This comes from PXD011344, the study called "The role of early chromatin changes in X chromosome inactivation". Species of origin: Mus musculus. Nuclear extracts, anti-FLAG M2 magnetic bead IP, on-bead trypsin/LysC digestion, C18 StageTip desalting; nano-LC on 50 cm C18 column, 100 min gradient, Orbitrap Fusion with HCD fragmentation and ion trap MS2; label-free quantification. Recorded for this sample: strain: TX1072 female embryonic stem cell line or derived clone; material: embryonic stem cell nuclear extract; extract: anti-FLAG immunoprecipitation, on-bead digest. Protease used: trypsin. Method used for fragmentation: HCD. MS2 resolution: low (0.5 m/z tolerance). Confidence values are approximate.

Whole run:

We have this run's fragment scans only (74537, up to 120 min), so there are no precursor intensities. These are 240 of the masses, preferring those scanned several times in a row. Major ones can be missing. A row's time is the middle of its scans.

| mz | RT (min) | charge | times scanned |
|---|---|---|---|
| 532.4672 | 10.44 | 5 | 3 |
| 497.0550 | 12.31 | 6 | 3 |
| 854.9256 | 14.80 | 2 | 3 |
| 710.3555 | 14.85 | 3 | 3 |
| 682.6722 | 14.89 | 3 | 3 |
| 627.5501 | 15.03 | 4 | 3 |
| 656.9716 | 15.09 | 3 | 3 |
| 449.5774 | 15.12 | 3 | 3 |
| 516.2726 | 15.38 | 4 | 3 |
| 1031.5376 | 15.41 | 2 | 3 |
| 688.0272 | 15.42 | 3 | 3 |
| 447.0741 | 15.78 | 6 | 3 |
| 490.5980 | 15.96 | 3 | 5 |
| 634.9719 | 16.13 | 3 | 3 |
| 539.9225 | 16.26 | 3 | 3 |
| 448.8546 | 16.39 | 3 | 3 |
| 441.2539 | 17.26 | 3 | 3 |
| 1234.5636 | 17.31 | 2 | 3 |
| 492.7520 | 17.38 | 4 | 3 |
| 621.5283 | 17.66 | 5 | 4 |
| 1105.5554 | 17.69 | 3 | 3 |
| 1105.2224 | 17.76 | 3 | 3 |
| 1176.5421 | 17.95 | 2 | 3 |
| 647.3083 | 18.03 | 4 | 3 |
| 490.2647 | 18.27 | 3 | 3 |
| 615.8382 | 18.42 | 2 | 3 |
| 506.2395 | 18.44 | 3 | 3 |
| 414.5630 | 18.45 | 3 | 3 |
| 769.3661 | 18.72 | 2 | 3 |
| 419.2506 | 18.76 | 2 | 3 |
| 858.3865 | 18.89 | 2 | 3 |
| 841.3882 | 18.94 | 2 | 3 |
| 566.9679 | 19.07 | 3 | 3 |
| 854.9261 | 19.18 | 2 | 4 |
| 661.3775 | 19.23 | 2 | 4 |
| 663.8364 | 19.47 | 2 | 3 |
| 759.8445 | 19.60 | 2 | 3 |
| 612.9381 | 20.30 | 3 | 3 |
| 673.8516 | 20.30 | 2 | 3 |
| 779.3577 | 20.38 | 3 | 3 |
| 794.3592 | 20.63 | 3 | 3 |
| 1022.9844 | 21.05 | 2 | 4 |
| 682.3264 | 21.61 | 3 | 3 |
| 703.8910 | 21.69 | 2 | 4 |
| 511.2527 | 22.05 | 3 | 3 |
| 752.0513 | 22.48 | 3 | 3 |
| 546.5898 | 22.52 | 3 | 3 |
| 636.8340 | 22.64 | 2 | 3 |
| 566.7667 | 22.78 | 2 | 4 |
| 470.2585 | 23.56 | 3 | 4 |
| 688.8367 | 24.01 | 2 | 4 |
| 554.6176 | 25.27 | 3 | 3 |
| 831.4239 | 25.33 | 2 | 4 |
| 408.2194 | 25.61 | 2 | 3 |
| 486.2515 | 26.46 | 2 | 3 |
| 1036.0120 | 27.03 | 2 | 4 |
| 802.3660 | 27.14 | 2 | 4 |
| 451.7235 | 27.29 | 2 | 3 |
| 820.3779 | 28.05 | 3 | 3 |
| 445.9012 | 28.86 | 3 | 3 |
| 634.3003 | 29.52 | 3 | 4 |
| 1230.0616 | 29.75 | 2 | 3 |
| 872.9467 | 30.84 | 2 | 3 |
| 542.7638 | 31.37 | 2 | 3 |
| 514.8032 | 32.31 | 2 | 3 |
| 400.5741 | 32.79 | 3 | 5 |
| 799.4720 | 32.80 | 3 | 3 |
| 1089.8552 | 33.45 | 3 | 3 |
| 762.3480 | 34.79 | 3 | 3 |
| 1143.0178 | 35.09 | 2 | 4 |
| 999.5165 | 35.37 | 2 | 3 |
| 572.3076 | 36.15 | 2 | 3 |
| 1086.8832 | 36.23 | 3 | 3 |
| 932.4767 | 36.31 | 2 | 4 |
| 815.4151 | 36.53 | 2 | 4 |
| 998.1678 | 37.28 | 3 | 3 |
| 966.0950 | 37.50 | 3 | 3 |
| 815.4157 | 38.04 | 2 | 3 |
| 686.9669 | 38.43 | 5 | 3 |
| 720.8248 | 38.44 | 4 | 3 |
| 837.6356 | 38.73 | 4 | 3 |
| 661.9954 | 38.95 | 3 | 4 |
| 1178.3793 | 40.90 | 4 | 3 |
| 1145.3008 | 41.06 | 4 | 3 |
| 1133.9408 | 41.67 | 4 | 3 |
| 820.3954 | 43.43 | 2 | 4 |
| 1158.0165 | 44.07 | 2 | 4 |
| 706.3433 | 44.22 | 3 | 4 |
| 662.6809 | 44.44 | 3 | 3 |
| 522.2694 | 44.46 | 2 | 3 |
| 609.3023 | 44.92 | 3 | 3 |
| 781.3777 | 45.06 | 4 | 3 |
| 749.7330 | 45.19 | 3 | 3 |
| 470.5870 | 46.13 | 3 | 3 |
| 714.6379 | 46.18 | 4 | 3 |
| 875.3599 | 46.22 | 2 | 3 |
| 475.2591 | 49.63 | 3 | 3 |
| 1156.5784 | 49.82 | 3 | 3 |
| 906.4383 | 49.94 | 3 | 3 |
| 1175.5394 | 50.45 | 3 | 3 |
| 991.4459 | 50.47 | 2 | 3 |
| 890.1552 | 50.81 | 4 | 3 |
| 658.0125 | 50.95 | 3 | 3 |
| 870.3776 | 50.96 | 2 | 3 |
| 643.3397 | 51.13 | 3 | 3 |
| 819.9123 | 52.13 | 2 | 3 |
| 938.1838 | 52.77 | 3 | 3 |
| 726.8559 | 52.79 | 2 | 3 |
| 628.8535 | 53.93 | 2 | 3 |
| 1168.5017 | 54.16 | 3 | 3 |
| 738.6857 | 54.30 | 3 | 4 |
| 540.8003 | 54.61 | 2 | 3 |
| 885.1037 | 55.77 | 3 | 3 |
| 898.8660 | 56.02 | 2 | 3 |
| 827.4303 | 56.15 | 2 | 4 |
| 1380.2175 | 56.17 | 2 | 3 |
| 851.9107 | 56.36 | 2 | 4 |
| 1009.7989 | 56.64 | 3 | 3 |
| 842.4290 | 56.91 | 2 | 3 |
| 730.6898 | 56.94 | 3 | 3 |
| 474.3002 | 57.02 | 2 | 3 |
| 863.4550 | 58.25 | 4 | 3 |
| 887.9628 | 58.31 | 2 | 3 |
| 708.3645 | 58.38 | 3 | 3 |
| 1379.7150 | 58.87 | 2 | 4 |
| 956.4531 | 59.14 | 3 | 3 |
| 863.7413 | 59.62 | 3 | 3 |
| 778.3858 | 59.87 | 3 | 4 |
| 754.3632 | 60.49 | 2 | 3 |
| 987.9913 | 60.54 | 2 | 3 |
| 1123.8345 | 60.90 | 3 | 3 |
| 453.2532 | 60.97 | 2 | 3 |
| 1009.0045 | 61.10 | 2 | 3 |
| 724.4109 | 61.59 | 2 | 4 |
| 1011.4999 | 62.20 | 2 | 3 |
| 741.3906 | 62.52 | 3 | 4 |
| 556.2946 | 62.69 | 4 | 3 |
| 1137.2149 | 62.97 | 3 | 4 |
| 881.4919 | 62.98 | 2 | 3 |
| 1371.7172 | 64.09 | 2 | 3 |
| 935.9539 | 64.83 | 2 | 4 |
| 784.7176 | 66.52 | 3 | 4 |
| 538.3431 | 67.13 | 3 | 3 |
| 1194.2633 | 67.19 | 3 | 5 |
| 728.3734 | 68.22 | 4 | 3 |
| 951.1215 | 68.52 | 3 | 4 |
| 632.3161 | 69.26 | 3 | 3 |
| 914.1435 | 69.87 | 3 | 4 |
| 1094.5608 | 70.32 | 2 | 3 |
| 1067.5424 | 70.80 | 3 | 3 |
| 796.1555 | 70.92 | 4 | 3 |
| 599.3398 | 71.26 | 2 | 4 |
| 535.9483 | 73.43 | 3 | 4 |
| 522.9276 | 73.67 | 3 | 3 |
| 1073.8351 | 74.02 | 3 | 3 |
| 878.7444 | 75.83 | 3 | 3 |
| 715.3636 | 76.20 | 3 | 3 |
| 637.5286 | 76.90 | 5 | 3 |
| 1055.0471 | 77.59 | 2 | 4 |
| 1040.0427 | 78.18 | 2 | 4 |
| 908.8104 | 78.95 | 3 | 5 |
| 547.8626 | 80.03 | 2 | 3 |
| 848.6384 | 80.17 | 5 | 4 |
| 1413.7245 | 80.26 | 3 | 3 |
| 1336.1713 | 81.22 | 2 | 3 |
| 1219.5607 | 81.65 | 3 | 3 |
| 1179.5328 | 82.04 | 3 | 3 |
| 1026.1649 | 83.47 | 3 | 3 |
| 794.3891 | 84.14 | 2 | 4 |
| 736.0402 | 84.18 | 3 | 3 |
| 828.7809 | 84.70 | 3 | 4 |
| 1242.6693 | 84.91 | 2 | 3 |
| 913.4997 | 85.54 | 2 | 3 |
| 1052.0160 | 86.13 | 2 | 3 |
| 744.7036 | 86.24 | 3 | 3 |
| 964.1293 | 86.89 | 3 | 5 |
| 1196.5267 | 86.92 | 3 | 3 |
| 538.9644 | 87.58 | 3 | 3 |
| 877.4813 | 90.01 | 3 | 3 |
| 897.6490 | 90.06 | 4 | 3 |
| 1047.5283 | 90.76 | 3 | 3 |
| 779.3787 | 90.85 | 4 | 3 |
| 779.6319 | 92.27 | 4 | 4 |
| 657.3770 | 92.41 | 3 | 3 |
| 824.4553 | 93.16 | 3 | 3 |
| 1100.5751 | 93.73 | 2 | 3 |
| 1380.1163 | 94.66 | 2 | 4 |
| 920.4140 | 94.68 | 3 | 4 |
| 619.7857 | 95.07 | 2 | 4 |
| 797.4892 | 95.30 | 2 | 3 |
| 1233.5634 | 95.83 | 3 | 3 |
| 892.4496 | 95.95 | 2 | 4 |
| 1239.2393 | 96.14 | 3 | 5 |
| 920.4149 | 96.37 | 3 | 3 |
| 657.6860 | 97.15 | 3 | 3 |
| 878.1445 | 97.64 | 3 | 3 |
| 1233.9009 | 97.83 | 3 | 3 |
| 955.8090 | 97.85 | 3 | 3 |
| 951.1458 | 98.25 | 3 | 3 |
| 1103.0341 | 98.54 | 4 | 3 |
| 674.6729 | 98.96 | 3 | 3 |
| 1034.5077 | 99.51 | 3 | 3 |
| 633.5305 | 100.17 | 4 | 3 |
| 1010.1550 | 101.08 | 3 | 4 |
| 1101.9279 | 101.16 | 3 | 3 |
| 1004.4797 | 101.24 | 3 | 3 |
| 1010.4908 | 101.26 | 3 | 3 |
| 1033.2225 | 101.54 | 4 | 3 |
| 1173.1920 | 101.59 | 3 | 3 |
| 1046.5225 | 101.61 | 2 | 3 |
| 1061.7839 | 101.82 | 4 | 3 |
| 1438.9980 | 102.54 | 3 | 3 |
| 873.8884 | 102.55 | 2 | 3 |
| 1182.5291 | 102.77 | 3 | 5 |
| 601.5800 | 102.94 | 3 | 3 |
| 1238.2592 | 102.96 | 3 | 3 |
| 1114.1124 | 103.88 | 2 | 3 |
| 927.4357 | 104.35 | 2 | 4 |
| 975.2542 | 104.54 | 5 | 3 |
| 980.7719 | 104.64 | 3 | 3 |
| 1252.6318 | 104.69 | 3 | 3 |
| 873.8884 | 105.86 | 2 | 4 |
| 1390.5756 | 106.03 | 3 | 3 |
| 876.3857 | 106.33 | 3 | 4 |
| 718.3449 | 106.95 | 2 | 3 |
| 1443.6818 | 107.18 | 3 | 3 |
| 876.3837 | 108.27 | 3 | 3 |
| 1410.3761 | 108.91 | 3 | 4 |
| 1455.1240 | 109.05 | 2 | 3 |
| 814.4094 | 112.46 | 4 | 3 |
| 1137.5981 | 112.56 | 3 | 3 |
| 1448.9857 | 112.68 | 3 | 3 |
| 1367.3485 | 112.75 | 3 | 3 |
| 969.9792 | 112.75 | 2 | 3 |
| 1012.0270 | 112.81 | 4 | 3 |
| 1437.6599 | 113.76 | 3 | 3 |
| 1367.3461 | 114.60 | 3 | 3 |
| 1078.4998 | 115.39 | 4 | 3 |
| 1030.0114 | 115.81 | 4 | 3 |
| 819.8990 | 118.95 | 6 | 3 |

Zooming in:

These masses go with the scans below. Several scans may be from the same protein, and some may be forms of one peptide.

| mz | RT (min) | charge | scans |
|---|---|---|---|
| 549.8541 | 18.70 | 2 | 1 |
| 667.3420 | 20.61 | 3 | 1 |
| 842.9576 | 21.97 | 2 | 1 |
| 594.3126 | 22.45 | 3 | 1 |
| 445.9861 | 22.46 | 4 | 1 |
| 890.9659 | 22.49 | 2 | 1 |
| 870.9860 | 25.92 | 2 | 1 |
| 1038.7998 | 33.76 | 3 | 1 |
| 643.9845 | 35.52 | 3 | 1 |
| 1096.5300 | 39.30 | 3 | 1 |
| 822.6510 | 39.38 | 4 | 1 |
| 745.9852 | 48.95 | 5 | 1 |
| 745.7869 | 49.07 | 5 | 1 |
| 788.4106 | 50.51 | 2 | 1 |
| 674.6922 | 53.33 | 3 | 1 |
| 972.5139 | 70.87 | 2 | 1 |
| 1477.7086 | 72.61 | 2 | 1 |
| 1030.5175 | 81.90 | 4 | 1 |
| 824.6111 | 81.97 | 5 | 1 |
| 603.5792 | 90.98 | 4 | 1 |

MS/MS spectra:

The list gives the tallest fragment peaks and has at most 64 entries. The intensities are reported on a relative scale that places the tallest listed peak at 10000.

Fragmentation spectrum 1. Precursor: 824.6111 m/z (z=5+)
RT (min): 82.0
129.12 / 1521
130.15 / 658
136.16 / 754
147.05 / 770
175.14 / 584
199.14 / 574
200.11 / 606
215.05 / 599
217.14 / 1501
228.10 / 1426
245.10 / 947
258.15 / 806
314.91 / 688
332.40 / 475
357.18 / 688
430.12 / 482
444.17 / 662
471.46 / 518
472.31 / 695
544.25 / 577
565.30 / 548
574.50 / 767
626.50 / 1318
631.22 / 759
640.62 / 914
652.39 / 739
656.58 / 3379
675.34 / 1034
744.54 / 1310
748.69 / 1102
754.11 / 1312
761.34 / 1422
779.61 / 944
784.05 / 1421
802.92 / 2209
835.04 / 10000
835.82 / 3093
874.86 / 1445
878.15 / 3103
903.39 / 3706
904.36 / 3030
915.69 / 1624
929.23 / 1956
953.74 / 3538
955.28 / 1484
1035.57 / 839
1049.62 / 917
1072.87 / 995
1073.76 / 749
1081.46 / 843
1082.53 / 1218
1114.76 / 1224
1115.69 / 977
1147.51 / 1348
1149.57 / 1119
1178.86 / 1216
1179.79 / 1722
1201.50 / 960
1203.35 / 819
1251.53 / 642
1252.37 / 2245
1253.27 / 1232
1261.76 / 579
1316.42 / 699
Sequences that fit:
1. GRNSEMLDPFLNLEPFSSRPPGAMETEEERLVTIQK isolated at M+1	likely, 70%
2. GRNSEMLDPFLN[+0.9840]LEPFSSRPPGAMETEEERLVTIQK	long shot, 15%
A deamidated peptide is hard to tell from a heavier isotope of the unmodified one.
From: APC membrane recruitment protein 1 (Amer1, Q7TS75)
Peak assignments, taking the likeliest candidate:
129.12 → y1-H2O
147.05 → y1
245.10 → y4(2+)
258.15 → y2-NH3
472.31 → y4-NH3
544.25 → b5
574.50 → b10(2+)
675.34 → b6
744.54 → b13(2+)
835.04 → y22(3+)
878.15 → y23(3+)
903.39 → b8
915.69 → y24(3+)
953.74 → y25(3+)
1072.87 → y28(3+)
1147.51 → b10
1203.35 → y21(2+)
1251.53 → y22(2+)
1316.42 → y23(2+)

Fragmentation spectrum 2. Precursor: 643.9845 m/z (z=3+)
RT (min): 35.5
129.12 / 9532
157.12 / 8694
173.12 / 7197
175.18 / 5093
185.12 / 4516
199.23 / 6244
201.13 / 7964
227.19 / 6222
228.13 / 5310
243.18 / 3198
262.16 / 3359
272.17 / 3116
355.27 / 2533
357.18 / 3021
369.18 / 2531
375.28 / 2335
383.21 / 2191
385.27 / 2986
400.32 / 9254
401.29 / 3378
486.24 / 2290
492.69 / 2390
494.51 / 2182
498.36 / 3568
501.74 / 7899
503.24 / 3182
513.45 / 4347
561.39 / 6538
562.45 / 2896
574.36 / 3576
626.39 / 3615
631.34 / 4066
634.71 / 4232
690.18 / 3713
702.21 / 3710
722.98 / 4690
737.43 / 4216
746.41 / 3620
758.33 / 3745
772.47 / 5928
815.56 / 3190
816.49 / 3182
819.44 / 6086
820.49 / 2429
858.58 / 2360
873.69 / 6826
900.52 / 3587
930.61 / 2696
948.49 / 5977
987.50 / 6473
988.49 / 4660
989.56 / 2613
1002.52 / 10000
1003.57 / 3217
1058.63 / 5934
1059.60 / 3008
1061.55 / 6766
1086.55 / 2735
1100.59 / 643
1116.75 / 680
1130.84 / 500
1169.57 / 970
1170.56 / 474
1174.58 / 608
Sequences that fit:
1. ALSDVTDEEEVQVDPRK	very likely, 90%
From: Mitogen-activated protein kinase 6 (Mapk6, Q61532)
Peak assignments:
129.12 → y1-H2O
157.12 → a2
185.12 → b2
272.17 → b3
369.18 → b4-H2O
383.21 → y3-NH3
400.32 → y3
401.29 → y3 iso1
486.24 → b5
702.21 → b7
722.98 → y12(2+)
772.47 → y13(2+)
873.69 → y15(2+)

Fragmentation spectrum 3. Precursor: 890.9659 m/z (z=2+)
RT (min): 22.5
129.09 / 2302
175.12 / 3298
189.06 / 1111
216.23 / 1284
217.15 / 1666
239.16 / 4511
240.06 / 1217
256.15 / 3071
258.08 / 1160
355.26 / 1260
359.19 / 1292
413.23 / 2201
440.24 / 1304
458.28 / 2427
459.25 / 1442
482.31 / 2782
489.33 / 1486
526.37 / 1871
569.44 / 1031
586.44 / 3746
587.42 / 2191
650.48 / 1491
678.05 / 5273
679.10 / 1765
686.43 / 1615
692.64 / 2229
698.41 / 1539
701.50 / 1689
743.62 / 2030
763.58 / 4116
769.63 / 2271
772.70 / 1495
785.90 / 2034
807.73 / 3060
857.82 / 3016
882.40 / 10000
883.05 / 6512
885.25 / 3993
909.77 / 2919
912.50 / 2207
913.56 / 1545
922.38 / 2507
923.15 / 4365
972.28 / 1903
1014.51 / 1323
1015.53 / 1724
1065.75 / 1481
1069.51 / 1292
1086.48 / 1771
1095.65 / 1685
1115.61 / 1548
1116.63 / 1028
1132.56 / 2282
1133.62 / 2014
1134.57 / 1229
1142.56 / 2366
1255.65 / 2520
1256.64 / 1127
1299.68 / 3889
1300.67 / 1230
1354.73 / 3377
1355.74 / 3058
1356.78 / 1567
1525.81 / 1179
Sequences that fit:
1. VRPEPFQLQPNHYR	very likely, 90%
From: APC membrane recruitment protein 1 (Amer1, Q7TS75)
Peak assignments:
175.12 → y1
239.16 → b2-NH3
256.15 → b2
458.28 → y3-NH3
482.31 → b4
650.48 → y10(2+)
686.43 → y5
698.41 → a6
763.58 → y12(2+)
882.40 → parent-H2O(2+)
1095.65 → b9
1299.68 → y10
1300.67 → y10 iso1
1525.81 → y12

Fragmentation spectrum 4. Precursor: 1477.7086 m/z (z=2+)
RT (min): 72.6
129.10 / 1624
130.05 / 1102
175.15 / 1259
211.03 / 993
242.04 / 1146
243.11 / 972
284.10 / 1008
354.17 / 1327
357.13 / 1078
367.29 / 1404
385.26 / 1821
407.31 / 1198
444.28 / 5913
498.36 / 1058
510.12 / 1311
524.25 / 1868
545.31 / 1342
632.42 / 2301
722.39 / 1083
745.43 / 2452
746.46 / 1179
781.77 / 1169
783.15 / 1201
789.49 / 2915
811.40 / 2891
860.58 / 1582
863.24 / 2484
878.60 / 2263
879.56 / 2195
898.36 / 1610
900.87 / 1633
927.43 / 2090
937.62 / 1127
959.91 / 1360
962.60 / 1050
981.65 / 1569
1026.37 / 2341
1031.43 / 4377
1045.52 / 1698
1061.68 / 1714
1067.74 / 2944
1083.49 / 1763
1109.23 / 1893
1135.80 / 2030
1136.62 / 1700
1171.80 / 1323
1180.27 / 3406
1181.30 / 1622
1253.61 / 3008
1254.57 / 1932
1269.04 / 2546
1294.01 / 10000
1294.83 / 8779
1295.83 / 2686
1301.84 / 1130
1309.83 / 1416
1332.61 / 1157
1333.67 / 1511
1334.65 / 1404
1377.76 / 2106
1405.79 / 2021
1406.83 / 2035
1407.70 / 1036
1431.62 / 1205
Sequences that fit:
1. THDGLSEASQGPEDVVIEETDLSTPLSK	near certain, 99%
From: APC membrane recruitment protein 1 (Amer1, Q7TS75)
Peak assignments:
129.10 → y1-H2O
211.03 → a2
354.17 → b3
444.28 → y4
524.25 → b5
545.31 → y5
632.42 → y6
722.39 → b7-H2O
745.43 → y7
746.46 → y7 iso1
811.40 → b8
860.58 → y8
898.36 → b9
1026.37 → b10
1083.49 → b11
1332.61 → y12
1431.62 → y13

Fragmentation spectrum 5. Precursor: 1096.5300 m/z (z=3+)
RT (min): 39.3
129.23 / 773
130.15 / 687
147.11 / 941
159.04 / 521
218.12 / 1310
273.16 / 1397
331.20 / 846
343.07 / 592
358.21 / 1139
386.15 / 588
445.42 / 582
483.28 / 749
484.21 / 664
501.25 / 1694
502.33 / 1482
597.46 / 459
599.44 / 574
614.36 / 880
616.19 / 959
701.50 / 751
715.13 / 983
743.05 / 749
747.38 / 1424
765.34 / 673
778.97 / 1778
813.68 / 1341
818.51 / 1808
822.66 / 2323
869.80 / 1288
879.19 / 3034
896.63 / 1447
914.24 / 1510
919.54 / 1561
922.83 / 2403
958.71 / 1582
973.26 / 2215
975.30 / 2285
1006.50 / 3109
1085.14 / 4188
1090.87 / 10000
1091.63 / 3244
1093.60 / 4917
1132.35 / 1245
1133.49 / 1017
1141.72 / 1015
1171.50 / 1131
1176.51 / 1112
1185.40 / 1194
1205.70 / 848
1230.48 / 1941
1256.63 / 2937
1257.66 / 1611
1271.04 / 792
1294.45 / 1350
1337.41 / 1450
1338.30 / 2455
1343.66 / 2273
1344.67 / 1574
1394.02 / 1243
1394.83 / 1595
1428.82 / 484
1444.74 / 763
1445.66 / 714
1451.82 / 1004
Sequences that fit:
1. ASNLDLSKERGEQGASLSTSYSSTAMNGNLAK	near certain, 99%
From: APC membrane recruitment protein 1 (Amer1, Q7TS75)
Peak assignments:
129.23 → y1-H2O
147.11 → y1
159.04 → b2
218.12 → y2
273.16 → b3
331.20 → y3
358.21 → a4
386.15 → b4
445.42 → y4
483.28 → b5-H2O
501.25 → b5
502.33 → y5
597.46 → b6-NH3
599.44 → y6-NH3
614.36 → b6
701.50 → b7
715.13 → b13(2+)
747.38 → y7
778.97 → b15(2+)
818.51 → y8
822.66 → b16(2+)
879.19 → b17(2+)
919.54 → y9
922.83 → b18(2+)
973.26 → b19(2+)
1006.50 → y10
1090.87 → parent-H2O(3+)
1093.60 → y11
1141.72 → b22(2+)
1171.50 → b11
1185.40 → b23(2+)
1230.48 → y24(2+)
1256.63 → y12
1257.66 → y12 iso1
1271.04 → b25(2+)
1294.45 → y25(2+)
1343.66 → y13
1344.67 → y13 iso1
1394.02 → b27(2+) or y27(2+)
1428.82 → b13
1444.74 → y14
1445.66 → y14 iso1
1451.82 → y28(2+)

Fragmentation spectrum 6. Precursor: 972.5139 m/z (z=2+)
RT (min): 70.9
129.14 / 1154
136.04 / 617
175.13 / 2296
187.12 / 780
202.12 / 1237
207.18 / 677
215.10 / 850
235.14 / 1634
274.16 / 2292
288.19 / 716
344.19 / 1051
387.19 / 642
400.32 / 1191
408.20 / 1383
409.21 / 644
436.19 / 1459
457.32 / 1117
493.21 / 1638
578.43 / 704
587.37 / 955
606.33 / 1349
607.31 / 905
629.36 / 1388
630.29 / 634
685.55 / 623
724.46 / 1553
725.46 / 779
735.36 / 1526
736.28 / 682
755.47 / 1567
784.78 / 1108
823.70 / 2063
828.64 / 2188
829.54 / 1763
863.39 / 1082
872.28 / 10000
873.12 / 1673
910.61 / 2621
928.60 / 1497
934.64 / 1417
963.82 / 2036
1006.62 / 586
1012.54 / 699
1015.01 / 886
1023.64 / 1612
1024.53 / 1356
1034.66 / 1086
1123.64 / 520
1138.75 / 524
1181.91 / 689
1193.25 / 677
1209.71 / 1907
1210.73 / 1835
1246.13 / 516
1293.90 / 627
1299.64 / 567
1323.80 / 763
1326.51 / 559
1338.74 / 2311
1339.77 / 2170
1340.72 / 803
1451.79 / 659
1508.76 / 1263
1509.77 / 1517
Sequences that fit:
1. SNPHGIEWLWHSIVIR	near certain, 99%
From: Plakophilin-2 (Pkp2, Q9CQ73)
Peak assignments:
175.13 → y1
202.12 → b2
288.19 → y2
387.19 → y3
408.20 → a4
436.19 → b4
493.21 → b5
578.43 → a6
587.37 → y5
606.33 → b6
724.46 → y6
725.46 → y6 iso1
735.36 → b7
736.28 → b7 iso1
823.70 → y13(2+)
872.28 → y14(2+)
910.61 → y7
963.82 → parent-H2O(2+)
1023.64 → y8
1034.66 → b9
1209.71 → y9
1210.73 → y9 iso1
1338.74 → y10
1339.77 → y10 iso1
1451.79 → y11
1508.76 → y12

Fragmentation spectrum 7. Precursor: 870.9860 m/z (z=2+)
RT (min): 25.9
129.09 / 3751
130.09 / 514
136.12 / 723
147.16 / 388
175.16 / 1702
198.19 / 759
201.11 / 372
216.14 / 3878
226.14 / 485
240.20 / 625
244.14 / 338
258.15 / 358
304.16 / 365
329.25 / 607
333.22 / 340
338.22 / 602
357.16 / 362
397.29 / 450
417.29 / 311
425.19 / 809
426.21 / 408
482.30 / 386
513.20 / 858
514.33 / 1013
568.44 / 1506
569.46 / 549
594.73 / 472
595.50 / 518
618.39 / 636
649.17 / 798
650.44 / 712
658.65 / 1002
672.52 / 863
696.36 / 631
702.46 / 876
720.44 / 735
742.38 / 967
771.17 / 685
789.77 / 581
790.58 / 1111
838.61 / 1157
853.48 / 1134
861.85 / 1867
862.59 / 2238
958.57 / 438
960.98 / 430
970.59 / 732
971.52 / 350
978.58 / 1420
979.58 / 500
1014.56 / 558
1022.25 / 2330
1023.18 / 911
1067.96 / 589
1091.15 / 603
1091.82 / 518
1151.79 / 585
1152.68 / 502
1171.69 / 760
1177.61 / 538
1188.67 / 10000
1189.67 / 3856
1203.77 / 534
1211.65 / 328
Sequences that fit:
1. [-17.0265]-QLISKPLSSSVSNNKR	near certain, 99%
From: YTH domain-containing protein 1 (Ythdc1, E9Q5K9)
Peak assignments:
175.16 → y1
338.22 → b3
397.29 → a4
417.29 → y3
425.19 → b4
513.20 → y4-H2O or b10(2+)
514.33 → y4-NH3
618.39 → y5
650.44 → b6
702.46 → y13(2+)
861.85 → parent-H2O(2+)
978.58 → y9
979.58 → y9 iso1
1171.69 → y11-NH3
1188.67 → y11
1189.67 → y11 iso1

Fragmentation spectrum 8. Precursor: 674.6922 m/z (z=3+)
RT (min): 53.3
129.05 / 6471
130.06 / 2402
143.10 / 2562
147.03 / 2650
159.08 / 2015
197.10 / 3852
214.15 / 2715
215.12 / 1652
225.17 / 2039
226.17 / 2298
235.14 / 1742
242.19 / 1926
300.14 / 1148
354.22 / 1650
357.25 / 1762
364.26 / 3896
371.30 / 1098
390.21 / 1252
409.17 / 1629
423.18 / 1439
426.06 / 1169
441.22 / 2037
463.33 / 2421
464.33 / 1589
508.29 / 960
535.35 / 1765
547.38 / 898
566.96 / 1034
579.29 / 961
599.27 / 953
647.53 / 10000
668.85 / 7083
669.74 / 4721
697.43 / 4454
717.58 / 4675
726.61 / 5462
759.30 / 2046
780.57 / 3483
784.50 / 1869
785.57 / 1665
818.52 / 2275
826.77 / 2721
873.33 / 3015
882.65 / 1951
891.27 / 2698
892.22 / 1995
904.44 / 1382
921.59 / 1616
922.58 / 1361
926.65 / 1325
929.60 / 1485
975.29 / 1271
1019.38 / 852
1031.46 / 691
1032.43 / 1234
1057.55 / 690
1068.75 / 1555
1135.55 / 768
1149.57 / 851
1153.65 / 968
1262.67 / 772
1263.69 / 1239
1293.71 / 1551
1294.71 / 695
Sequences that fit:
1. QLESIGTPQFHSPVGSPLK	near certain, 99%
From: Mitogen-activated protein kinase 6 (Mapk6, Q61532)
Peak assignments:
129.05 → y1-H2O
147.03 → y1
214.15 → a2
225.17 → b2-NH3
242.19 → b2
354.22 → b3-NH3
357.25 → y3
371.30 → b3
441.22 → b4-NH3
599.27 → y11(2+)
647.53 → y12(2+)
668.85 → parent-H2O(3+)
697.43 → y7
717.58 → y14-H2O(2+)
726.61 → y14(2+)
784.50 → y8
826.77 → y16(2+)
873.33 → b17-H2O(2+) or b17-NH3(2+)
891.27 → y17(2+)
921.59 → y9
929.60 → b18-H2O(2+)
1068.75 → y10
1293.71 → y12
1294.71 → y12 iso1

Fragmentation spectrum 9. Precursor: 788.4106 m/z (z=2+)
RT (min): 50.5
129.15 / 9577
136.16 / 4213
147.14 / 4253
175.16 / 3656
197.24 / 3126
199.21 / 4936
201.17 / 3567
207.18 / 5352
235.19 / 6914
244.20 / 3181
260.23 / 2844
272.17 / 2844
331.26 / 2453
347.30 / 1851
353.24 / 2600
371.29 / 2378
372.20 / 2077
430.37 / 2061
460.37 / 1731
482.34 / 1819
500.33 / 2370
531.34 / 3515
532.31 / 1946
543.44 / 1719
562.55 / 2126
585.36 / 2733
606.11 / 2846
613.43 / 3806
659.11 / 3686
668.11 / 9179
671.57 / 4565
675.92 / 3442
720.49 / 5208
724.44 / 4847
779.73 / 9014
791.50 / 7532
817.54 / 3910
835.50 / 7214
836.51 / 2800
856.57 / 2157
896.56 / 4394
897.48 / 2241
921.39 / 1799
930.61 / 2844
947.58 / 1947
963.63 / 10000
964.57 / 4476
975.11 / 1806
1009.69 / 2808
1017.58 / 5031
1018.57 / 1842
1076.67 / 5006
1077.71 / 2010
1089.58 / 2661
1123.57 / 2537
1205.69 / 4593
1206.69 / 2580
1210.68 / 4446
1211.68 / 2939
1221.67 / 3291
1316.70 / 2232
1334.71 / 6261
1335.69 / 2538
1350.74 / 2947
Sequences that fit:
1. AYMSNLESHLAVLK	near certain, 99%
From: Kinetochore protein NDC80 homolog (Ndc80, Q9D0F1)
Peak assignments:
129.15 → y1-H2O
136.16 → imm(Y)
147.14 → y1
207.18 → a2
235.19 → b2
260.23 → y2
430.37 → y4
543.44 → y5
562.55 → y10(2+)
606.11 → y11(2+)
671.57 → y12(2+)
779.73 → parent-H2O(2+)
896.56 → y8
897.48 → y8 iso1
1009.69 → y9
1123.57 → y10
1210.68 → y11
1211.68 → y11 iso1
1316.70 → b12

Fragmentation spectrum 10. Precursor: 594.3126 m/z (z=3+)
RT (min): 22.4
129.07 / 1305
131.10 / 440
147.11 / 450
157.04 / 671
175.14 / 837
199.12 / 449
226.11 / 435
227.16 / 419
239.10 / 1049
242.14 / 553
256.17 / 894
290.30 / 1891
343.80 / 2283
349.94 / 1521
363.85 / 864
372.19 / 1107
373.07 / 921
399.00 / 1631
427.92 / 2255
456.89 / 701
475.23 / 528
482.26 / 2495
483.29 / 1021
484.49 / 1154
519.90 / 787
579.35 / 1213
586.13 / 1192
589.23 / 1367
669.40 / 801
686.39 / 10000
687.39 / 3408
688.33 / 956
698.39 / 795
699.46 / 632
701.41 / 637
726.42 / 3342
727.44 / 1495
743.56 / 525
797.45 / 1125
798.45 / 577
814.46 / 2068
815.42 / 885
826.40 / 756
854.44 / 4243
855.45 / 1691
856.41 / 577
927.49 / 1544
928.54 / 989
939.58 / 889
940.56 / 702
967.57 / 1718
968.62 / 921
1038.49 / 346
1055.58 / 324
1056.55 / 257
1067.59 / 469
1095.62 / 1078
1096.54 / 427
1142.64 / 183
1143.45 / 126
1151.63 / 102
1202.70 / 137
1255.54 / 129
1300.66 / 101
The same neutral mass as scan 3, in a different charge state and at about the same time. Recurring here: that scan's b2, b4, b9, y1 and y5.
Sequences that fit:
1. VRPEPFQLQPNHYR	near certain, 99%
From: APC membrane recruitment protein 1 (Amer1, Q7TS75)
Peak assignments:
129.07 → b2(2+)
157.04 → y1-H2O
175.14 → y1
239.10 → b2-NH3
242.14 → b4(2+)
256.17 → b2
290.30 → b5(2+)
343.80 → y5(2+)
363.85 → b6(2+)
427.92 → b7(2+)
475.23 → y3
482.26 → b4
483.29 → b4 iso1
484.49 → b8(2+)
579.35 → b5
589.23 → y4
669.40 → y5-NH3
686.39 → y5
687.39 → y5 iso1
698.39 → a6
726.42 → b6
727.44 → b6 iso1
797.45 → y6-NH3
798.45 → y6-NH3 iso1
814.46 → y6
815.42 → y6 iso1
854.44 → b7
855.45 → b7 iso1
927.49 → y7
928.54 → y7 iso1
967.57 → b8
968.62 → b8 iso1
1038.49 → y8-NH3
1055.58 → y8
1056.55 → y8 iso1
1095.62 → b9
1096.54 → b9 iso1
1202.70 → y9

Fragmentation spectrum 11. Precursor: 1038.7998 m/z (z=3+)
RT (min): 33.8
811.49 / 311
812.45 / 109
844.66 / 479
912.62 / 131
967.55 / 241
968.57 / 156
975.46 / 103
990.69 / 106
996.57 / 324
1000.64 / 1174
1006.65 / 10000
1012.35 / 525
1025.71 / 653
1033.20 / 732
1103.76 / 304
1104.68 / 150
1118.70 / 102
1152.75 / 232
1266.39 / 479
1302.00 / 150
Sequences that fit:
1. RLEISPDSS[+79.9663]PERAHYGHSEYQYAWR	long shot, 35%
2. RLEISPDS[+79.9663]SPERAHYGHSEYQYAWR	long shot, 5%
3. RLEIS[+79.9663]PDSSPERAHYGHSEYQYAWR	long shot, 5%
4. anything else	toss-up, 55%
Same sequence; the site is what is uncertain.
From: Plakophilin-2 (Pkp2, Q9CQ73), if the peptide is right
Peak assignments, taking the likeliest candidate:
811.49 → b7
812.45 → b7 iso1
967.55 → b9-H3PO4
968.57 → b9-H3PO4 iso1
1025.71 → y16(2+)
1103.76 → y18-H3PO4(2+)
1152.75 → y18(2+)

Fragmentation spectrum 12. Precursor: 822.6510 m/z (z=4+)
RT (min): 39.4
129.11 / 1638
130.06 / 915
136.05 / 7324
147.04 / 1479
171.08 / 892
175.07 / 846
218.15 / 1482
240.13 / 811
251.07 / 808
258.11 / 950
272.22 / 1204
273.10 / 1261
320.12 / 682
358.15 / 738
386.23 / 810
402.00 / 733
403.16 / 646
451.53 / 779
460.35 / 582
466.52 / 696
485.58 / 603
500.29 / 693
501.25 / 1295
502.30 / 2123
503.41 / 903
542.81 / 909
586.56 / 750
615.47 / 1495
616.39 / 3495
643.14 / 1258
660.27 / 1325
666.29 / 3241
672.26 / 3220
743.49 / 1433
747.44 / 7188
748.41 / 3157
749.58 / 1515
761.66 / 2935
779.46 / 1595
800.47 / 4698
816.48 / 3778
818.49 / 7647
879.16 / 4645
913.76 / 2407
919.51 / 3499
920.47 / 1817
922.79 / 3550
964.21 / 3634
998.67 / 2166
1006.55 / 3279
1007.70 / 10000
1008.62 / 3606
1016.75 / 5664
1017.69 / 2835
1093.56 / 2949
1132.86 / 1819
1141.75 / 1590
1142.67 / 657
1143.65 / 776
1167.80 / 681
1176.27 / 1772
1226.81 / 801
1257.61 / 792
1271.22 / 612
The same neutral mass as scan 5, at another charge and at about the same time. Shared peaks include that scan's y1, y2, y5, y7, y8, y9, y10 and y11.
Sequences that fit:
1. ASNLDLSKERGEQGASLSTSYSSTAMNGNLAK	near certain, 99%
From: APC membrane recruitment protein 1 (Amer1, Q7TS75)
Peak assignments:
129.11 → y1-H2O
136.05 → imm(Y)
147.04 → y1
218.15 → y2
273.10 → b3
358.15 → a4
386.23 → b4
460.35 → y9(2+)
501.25 → b5
502.30 → y5
503.41 → y5 iso1
615.47 → b18(3+)
616.39 → y6
672.26 → y13(2+) or b20-H2O(3+)
743.49 → b14(2+)
747.44 → y7
748.41 → y7 iso1
761.66 → b22(3+)
800.47 → y8-H2O
818.49 → y8
879.16 → b17(2+)
919.51 → y9
920.47 → y9 iso1
922.79 → b18(2+)
964.21 → b19-H2O(2+)
1006.55 → y10
1007.70 → b20-H2O(2+)
1016.75 → b20(2+)
1093.56 → y11
1141.75 → b22(2+)
1143.65 → a11
1176.27 → b23-H2O(2+)
1226.81 → b24-H2O(2+)
1271.22 → b25(2+)

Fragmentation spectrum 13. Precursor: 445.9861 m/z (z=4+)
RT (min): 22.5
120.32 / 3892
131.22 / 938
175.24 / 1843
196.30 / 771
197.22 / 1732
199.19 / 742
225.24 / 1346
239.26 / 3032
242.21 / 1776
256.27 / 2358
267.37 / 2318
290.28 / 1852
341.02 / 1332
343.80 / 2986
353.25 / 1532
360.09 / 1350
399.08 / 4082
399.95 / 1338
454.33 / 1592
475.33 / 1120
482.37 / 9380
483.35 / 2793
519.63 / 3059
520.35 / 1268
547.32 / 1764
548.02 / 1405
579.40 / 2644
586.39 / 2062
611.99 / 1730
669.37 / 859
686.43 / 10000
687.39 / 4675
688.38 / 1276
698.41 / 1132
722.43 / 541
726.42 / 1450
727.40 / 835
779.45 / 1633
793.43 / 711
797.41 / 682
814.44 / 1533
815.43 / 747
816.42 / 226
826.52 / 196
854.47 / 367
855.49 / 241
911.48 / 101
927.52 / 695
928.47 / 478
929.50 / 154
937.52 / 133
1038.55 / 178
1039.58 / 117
Same neutral mass as scan 10, in a different charge state and at about the same time. The peaks in common include scan 10's b6, b7, y1, y3, y5, y5(2+), y6 and y7.
Sequences that fit:
1. VRPEPFQLQPNHYR	near certain, 99%
From: APC membrane recruitment protein 1 (Amer1, Q7TS75)
Peak assignments:
120.32 → imm(F)
175.24 → y1
239.26 → b2-NH3
256.27 → b2
290.28 → b5(2+)
343.80 → y5(2+)
353.25 → b3
454.33 → a4
475.33 → y3
482.37 → b4
483.35 → b4 iso1
579.40 → b5
669.37 → y5-NH3
686.43 → y5
687.39 → y5 iso1
722.43 → b12(2+)
726.42 → b6
727.40 → b6 iso1
797.41 → y6-NH3
814.44 → y6
815.43 → y6 iso1
854.47 → b7
855.49 → b7 iso1
927.52 → y7
928.47 → y7 iso1

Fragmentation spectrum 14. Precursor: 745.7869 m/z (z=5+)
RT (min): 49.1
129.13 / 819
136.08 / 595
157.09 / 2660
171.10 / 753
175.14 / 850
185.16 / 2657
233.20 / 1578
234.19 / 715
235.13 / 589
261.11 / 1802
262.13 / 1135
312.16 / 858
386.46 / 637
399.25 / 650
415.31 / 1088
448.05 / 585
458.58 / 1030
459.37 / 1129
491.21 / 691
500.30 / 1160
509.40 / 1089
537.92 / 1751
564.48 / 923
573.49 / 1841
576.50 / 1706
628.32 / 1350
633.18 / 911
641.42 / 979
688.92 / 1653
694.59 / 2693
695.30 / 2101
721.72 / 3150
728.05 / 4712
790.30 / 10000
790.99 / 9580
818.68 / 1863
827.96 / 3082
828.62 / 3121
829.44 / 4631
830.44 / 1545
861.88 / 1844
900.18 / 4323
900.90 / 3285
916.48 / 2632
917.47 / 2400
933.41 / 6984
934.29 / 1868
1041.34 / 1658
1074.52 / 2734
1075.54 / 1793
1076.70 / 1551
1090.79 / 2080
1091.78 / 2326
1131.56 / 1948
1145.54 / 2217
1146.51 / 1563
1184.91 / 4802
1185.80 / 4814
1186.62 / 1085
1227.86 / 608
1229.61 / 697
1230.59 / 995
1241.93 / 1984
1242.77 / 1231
Sequences that fit:
1. VRQEKPALEYQMRPLGPSVMGLVAGTSGGSQTSHR	near certain, 99%
From: APC membrane recruitment protein 1 (Amer1, Q7TS75)
Peak assignments:
136.08 → imm(Y)
157.09 → y1-H2O or y2(2+)
175.14 → y1
312.16 → y2
399.25 → y3
415.31 → y8(2+)
500.30 → y4
509.40 → y10(2+)
537.92 → y11(2+)
573.49 → y12(2+)
628.32 → y5
641.42 → b5
694.59 → b18(3+)
790.30 → b21(3+)
827.96 → b22(3+)
829.44 → y8
830.44 → y8 iso1
916.48 → y9
1041.34 → b18(2+)
1074.52 → y11
1075.54 → y11 iso1
1090.79 → b19(2+)
1145.54 → y12
1146.51 → y12 iso1
1184.91 → b21(2+)

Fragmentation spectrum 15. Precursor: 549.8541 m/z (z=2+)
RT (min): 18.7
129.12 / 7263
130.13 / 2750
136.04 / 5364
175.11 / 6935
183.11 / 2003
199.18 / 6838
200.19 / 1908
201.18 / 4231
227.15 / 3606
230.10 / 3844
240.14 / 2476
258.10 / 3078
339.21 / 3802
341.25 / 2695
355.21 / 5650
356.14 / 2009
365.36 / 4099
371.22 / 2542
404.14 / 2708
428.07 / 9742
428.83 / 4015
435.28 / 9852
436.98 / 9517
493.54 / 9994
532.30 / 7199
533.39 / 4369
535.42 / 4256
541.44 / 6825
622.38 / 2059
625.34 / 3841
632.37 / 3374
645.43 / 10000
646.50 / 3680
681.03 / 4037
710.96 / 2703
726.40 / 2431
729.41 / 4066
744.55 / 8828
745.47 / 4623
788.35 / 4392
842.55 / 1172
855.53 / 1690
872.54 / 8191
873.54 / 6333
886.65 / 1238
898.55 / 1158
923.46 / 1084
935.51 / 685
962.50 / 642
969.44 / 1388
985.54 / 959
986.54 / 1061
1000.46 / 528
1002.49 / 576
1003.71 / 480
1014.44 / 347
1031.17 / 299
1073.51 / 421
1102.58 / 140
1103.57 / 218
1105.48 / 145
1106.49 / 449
Sequences that fit:
1. LLQVLKQTR	near certain, 99%
From: Plakophilin-2 (Pkp2, Q9CQ73)
Peak assignments:
175.11 → y1
199.18 → a2
227.15 → b2
355.21 → b3
404.14 → y3
436.98 → y7(2+)
493.54 → y8(2+)
532.30 → y4
645.43 → y5
646.50 → y5 iso1
726.40 → y6-H2O
744.55 → y6
745.47 → y6 iso1
855.53 → y7-NH3
872.54 → y7
985.54 → y8

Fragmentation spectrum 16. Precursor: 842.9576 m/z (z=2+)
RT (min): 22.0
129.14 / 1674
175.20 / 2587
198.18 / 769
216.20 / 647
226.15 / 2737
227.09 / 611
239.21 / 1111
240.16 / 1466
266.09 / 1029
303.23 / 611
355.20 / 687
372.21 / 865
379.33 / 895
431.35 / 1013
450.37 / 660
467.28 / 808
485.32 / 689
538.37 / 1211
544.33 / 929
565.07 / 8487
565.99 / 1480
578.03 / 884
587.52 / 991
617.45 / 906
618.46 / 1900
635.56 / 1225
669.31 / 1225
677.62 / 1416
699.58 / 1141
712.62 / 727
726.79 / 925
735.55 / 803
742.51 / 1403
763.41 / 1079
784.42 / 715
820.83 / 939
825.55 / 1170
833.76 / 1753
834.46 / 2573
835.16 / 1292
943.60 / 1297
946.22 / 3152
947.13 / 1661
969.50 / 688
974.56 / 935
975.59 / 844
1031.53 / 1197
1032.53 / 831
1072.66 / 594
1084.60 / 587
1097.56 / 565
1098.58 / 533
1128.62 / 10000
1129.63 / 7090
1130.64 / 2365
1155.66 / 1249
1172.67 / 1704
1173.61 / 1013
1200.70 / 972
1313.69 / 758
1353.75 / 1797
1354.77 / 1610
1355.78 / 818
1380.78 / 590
Sequences that fit:
1. SQRIQEQVQQTLAR	near certain, 99%
From: Plakophilin-2 (Pkp2, Q9CQ73)
Peak assignments:
175.20 → y1
198.18 → b2-H2O
216.20 → b2
355.20 → b3-NH3
372.21 → b3
467.28 → b4-H2O
485.32 → b4
735.55 → y12(2+)
742.51 → b6
943.60 → y8
969.50 → b8
1072.66 → y9
1097.56 → b9
1200.70 → y10
1313.69 → y11

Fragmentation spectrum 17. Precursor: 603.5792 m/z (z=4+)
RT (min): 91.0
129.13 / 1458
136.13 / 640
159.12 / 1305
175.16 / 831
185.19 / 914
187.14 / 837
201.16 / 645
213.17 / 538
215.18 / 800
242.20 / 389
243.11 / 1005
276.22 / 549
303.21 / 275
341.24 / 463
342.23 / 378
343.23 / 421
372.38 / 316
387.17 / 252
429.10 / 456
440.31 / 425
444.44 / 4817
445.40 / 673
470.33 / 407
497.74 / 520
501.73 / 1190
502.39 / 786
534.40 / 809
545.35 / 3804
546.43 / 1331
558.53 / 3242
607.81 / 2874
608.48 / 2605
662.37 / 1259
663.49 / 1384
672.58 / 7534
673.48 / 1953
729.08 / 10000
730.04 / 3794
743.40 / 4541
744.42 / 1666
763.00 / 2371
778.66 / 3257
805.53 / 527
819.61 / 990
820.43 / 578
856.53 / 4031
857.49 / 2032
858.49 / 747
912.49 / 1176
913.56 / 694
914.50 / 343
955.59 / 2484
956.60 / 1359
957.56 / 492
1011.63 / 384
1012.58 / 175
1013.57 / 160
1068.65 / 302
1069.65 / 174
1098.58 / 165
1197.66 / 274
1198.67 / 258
Sequences that fit:
1. KVIEASDIVLEVLDARDPLGCR	near certain, 99%
From: Guanine nucleotide-binding protein-like 3 (Gnl3, Q8CI11)
Peak assignments:
175.16 → y1
341.24 → b3
372.38 → b7(2+)
444.44 → y8(2+)
470.33 → b4
501.73 → y9(2+)
545.35 → y5
546.43 → y5 iso1
558.53 → y10(2+)
607.81 → y11(2+)
663.49 → y12-H2O(2+)
672.58 → y12(2+)
729.08 → y13(2+)
743.40 → b7
744.42 → b7 iso1
763.00 → b14(2+)
778.66 → y14(2+)
856.53 → b8
857.49 → b8 iso1
955.59 → b9
956.60 → b9 iso1
1068.65 → b10
1069.65 → b10 iso1

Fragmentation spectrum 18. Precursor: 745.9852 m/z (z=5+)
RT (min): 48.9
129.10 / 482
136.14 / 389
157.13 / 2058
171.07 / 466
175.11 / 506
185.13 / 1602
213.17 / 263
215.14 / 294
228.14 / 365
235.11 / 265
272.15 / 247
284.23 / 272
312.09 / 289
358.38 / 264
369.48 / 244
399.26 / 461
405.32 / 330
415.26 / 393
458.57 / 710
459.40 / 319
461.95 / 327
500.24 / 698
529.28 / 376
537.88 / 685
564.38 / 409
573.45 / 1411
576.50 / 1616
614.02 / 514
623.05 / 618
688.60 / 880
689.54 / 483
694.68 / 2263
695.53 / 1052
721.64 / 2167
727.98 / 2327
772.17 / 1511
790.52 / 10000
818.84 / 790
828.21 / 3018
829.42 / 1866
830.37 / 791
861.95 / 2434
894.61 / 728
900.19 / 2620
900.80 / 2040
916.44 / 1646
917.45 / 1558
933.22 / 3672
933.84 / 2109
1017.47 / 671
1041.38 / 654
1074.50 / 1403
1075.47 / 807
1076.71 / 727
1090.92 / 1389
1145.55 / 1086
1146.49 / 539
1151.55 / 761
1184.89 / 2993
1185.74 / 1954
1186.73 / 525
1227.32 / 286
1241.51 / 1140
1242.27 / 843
Sequences that fit:
1. VRQEKPALEYQMRPLGPSVMGLVAGTSGGSQTSHR isolated at M+1	toss-up, 45%
2. VRQEKPALEYQ[+0.9840]MRPLGPSVMGLVAGTSGGSQTSHR	long shot, 20%
3. VRQ[+0.9840]EKPALEYQMRPLGPSVMGLVAGTSGGSQTSHR	long shot, 5%
4. VR[+0.9840]QEKPALEYQMRPLGPSVMGLVAGTSGGSQTSHR	long shot, 5%
5. anything else	long shot, 25%
From: APC membrane recruitment protein 1 (Amer1, Q7TS75), if the peptide is right
Peak assignments, taking the likeliest candidate:
136.14 → imm(Y)
157.13 → y1-H2O
175.11 → y1
228.14 → a2
358.38 → y6(2+)
399.26 → y3
405.32 → b7(2+)
415.26 → y8(2+)
461.95 → b8(2+)
500.24 → y4
537.88 → y11(2+)
573.45 → y12(2+)
694.68 → b18(3+)
790.52 → b21(3+)
828.21 → b22(3+)
829.42 → y8
830.37 → y8 iso1
894.61 → a8
916.44 → y9
1017.47 → y10
1074.50 → y11
1075.47 → y11 iso1
1090.92 → b19(2+)
1145.55 → y12
1146.49 → y12 iso1
1184.89 → b21(2+)
1241.51 → b22(2+)

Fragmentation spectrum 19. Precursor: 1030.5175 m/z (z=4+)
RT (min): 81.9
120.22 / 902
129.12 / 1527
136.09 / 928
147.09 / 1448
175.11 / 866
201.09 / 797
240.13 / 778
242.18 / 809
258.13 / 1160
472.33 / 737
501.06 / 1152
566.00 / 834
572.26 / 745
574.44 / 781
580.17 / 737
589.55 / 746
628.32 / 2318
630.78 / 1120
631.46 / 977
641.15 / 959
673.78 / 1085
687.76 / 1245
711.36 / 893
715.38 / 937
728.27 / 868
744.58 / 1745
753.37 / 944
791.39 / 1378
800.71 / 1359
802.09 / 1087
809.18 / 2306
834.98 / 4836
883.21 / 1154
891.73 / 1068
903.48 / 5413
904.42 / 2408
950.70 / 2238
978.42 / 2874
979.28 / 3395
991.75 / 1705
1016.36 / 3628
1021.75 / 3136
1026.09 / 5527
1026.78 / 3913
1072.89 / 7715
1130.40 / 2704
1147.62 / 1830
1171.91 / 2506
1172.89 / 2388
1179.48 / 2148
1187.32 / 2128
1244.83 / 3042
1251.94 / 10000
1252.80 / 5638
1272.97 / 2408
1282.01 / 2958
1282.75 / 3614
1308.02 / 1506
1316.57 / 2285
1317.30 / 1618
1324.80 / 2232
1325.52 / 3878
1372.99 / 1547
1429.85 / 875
Sequences that fit:
1. GRNSEMLDPFLNLEPFSSRPPGAMETEEERLVTIQK isolated at M+1	likely, 75%
2. GRNSEMLDPFLNLEPFSSRPPGAMETEEERLVTIQ[+0.9840]K	long shot, 10%
A deamidated peptide is hard to tell from a heavier isotope of the unmodified one.
From: APC membrane recruitment protein 1 (Amer1, Q7TS75)
Peak assignments, taking the likeliest candidate:
120.22 → imm(F)
129.12 → y1-H2O
147.09 → y1
258.13 → y2-NH3
472.33 → y4-NH3
501.06 → b9(2+)
574.44 → b10(2+)
630.78 → b11(2+)
687.76 → b12(2+)
744.58 → b13(2+)
834.98 → y22(3+)
903.48 → b8
904.42 → b8 iso1
1026.09 → parent-H2O(4+)
1072.89 → y28(3+)
1130.40 → b10-NH3
1147.62 → b10
1244.83 → y10
1251.94 → y22(2+)
1316.57 → y23(2+)
1324.80 → b35(3+)
1372.99 → y24(2+)
1429.85 → y25(2+)

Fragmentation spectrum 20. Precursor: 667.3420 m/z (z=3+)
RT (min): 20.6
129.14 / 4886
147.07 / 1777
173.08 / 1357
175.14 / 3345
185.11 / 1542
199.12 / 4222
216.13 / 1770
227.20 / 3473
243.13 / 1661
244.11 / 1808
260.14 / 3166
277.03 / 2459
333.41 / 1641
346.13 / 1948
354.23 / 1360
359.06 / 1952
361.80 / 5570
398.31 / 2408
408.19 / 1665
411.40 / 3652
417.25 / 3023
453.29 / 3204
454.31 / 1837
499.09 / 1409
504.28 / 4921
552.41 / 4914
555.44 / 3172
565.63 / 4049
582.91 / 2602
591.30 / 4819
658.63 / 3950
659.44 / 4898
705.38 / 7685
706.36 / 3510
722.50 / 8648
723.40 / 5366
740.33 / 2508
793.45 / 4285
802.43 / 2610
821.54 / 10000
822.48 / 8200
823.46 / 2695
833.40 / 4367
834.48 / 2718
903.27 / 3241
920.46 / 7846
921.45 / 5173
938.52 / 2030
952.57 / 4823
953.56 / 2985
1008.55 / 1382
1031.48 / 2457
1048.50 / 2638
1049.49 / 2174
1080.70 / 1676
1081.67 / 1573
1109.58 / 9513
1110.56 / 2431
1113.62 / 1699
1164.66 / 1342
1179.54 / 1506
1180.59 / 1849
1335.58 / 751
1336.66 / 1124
Sequences that fit:
1. RAPQVIGVMQSQNSSAGNR	near certain, 99%
From: Cleavage and polyadenylation specificity factor subunit 4 (Cpsf4, Q8BQZ5)
Peak assignments:
129.14 → a1
175.14 → y1
227.20 → b4(2+)
277.03 → b5(2+)
333.41 → b6(2+)
346.13 → y3
361.80 → b7(2+)
411.40 → b8(2+)
417.25 → y4
453.29 → b4
504.28 → y5
552.41 → b5
591.30 → y6
705.38 → y7
706.36 → y7 iso1
722.50 → b7
821.54 → b8
833.40 → y8
834.48 → y8 iso1
920.46 → y9
921.45 → y9 iso1
952.57 → b9
953.56 → b9 iso1
1031.48 → y10-NH3
1048.50 → y10
1049.49 → y10 iso1
1080.70 → b10
1179.54 → y11
1335.58 → y13

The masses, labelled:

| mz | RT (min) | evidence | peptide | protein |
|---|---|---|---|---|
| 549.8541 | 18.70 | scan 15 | LLQVLKQTR | Pkp2 |
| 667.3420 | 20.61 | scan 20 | RAPQVIGVMQSQNSSAGNR | Cpsf4 |
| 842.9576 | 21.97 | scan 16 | SQRIQEQVQQTLAR | Pkp2 |
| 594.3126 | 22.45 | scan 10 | VRPEPFQLQPNHYR | Amer1 |
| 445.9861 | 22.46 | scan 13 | VRPEPFQLQPNHYR | Amer1 |
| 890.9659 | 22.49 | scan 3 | VRPEPFQLQPNHYR | Amer1 |
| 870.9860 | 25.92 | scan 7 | [-17.0265]-QLISKPLSSSVSNNKR | Ythdc1 |
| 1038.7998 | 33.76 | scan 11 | RLEISPDSS[+79.9663]PERAHYGHSEYQYAWR (only a guess) | Pkp2, if the peptide is right |
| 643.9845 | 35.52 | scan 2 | ALSDVTDEEEVQVDPRK | Mapk6 |
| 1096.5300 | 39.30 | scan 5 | ASNLDLSKERGEQGASLSTSYSSTAMNGNLAK | Amer1 |
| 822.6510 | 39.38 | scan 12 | ASNLDLSKERGEQGASLSTSYSSTAMNGNLAK | Amer1 |
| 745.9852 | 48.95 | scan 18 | VRQEKPALEYQMRPLGPSVMGLVAGTSGGSQTSHR isolated at M+1 (only a guess) | Amer1, if the peptide is right |
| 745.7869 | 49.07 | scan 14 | VRQEKPALEYQMRPLGPSVMGLVAGTSGGSQTSHR | Amer1 |
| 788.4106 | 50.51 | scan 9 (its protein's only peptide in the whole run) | AYMSNLESHLAVLK | Ndc80 (rests on one peptide) |
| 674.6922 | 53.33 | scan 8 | QLESIGTPQFHSPVGSPLK | Mapk6 |
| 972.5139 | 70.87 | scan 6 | SNPHGIEWLWHSIVIR | Pkp2 |
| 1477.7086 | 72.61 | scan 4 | THDGLSEASQGPEDVVIEETDLSTPLSK | Amer1 |
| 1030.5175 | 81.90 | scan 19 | GRNSEMLDPFLNLEPFSSRPPGAMETEEERLVTIQK isolated at M+1 (uncertain) | Amer1 |
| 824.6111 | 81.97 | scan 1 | GRNSEMLDPFLNLEPFSSRPPGAMETEEERLVTIQK isolated at M+1 (uncertain) | Amer1 |
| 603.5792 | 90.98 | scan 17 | KVIEASDIVLEVLDARDPLGCR | Gnl3 |

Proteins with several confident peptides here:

- Scans 1, 3, 4, 5, 10, 12, 13, 14 and 19: 5 peptides of APC membrane recruitment protein 1 (Amer1, Q7TS75). These scans cover residues 95-122, 550-585, 649-683 and 1087-1132 of its 1132 residues. Scan 18 may belong here too.
- Scans 2 and 8: 2 peptides of Mitogen-activated protein kinase 6 (Mapk6, Q61532). These scans cover residues 384-400 and 672-690 of its 720 residues.
- Scans 6, 15 and 16: 3 peptides of Plakophilin-2 (Pkp2, Q9CQ73). These scans cover residues 53-66, 400-408 and 583-598 of its 795 residues. Scan 11 may belong here too.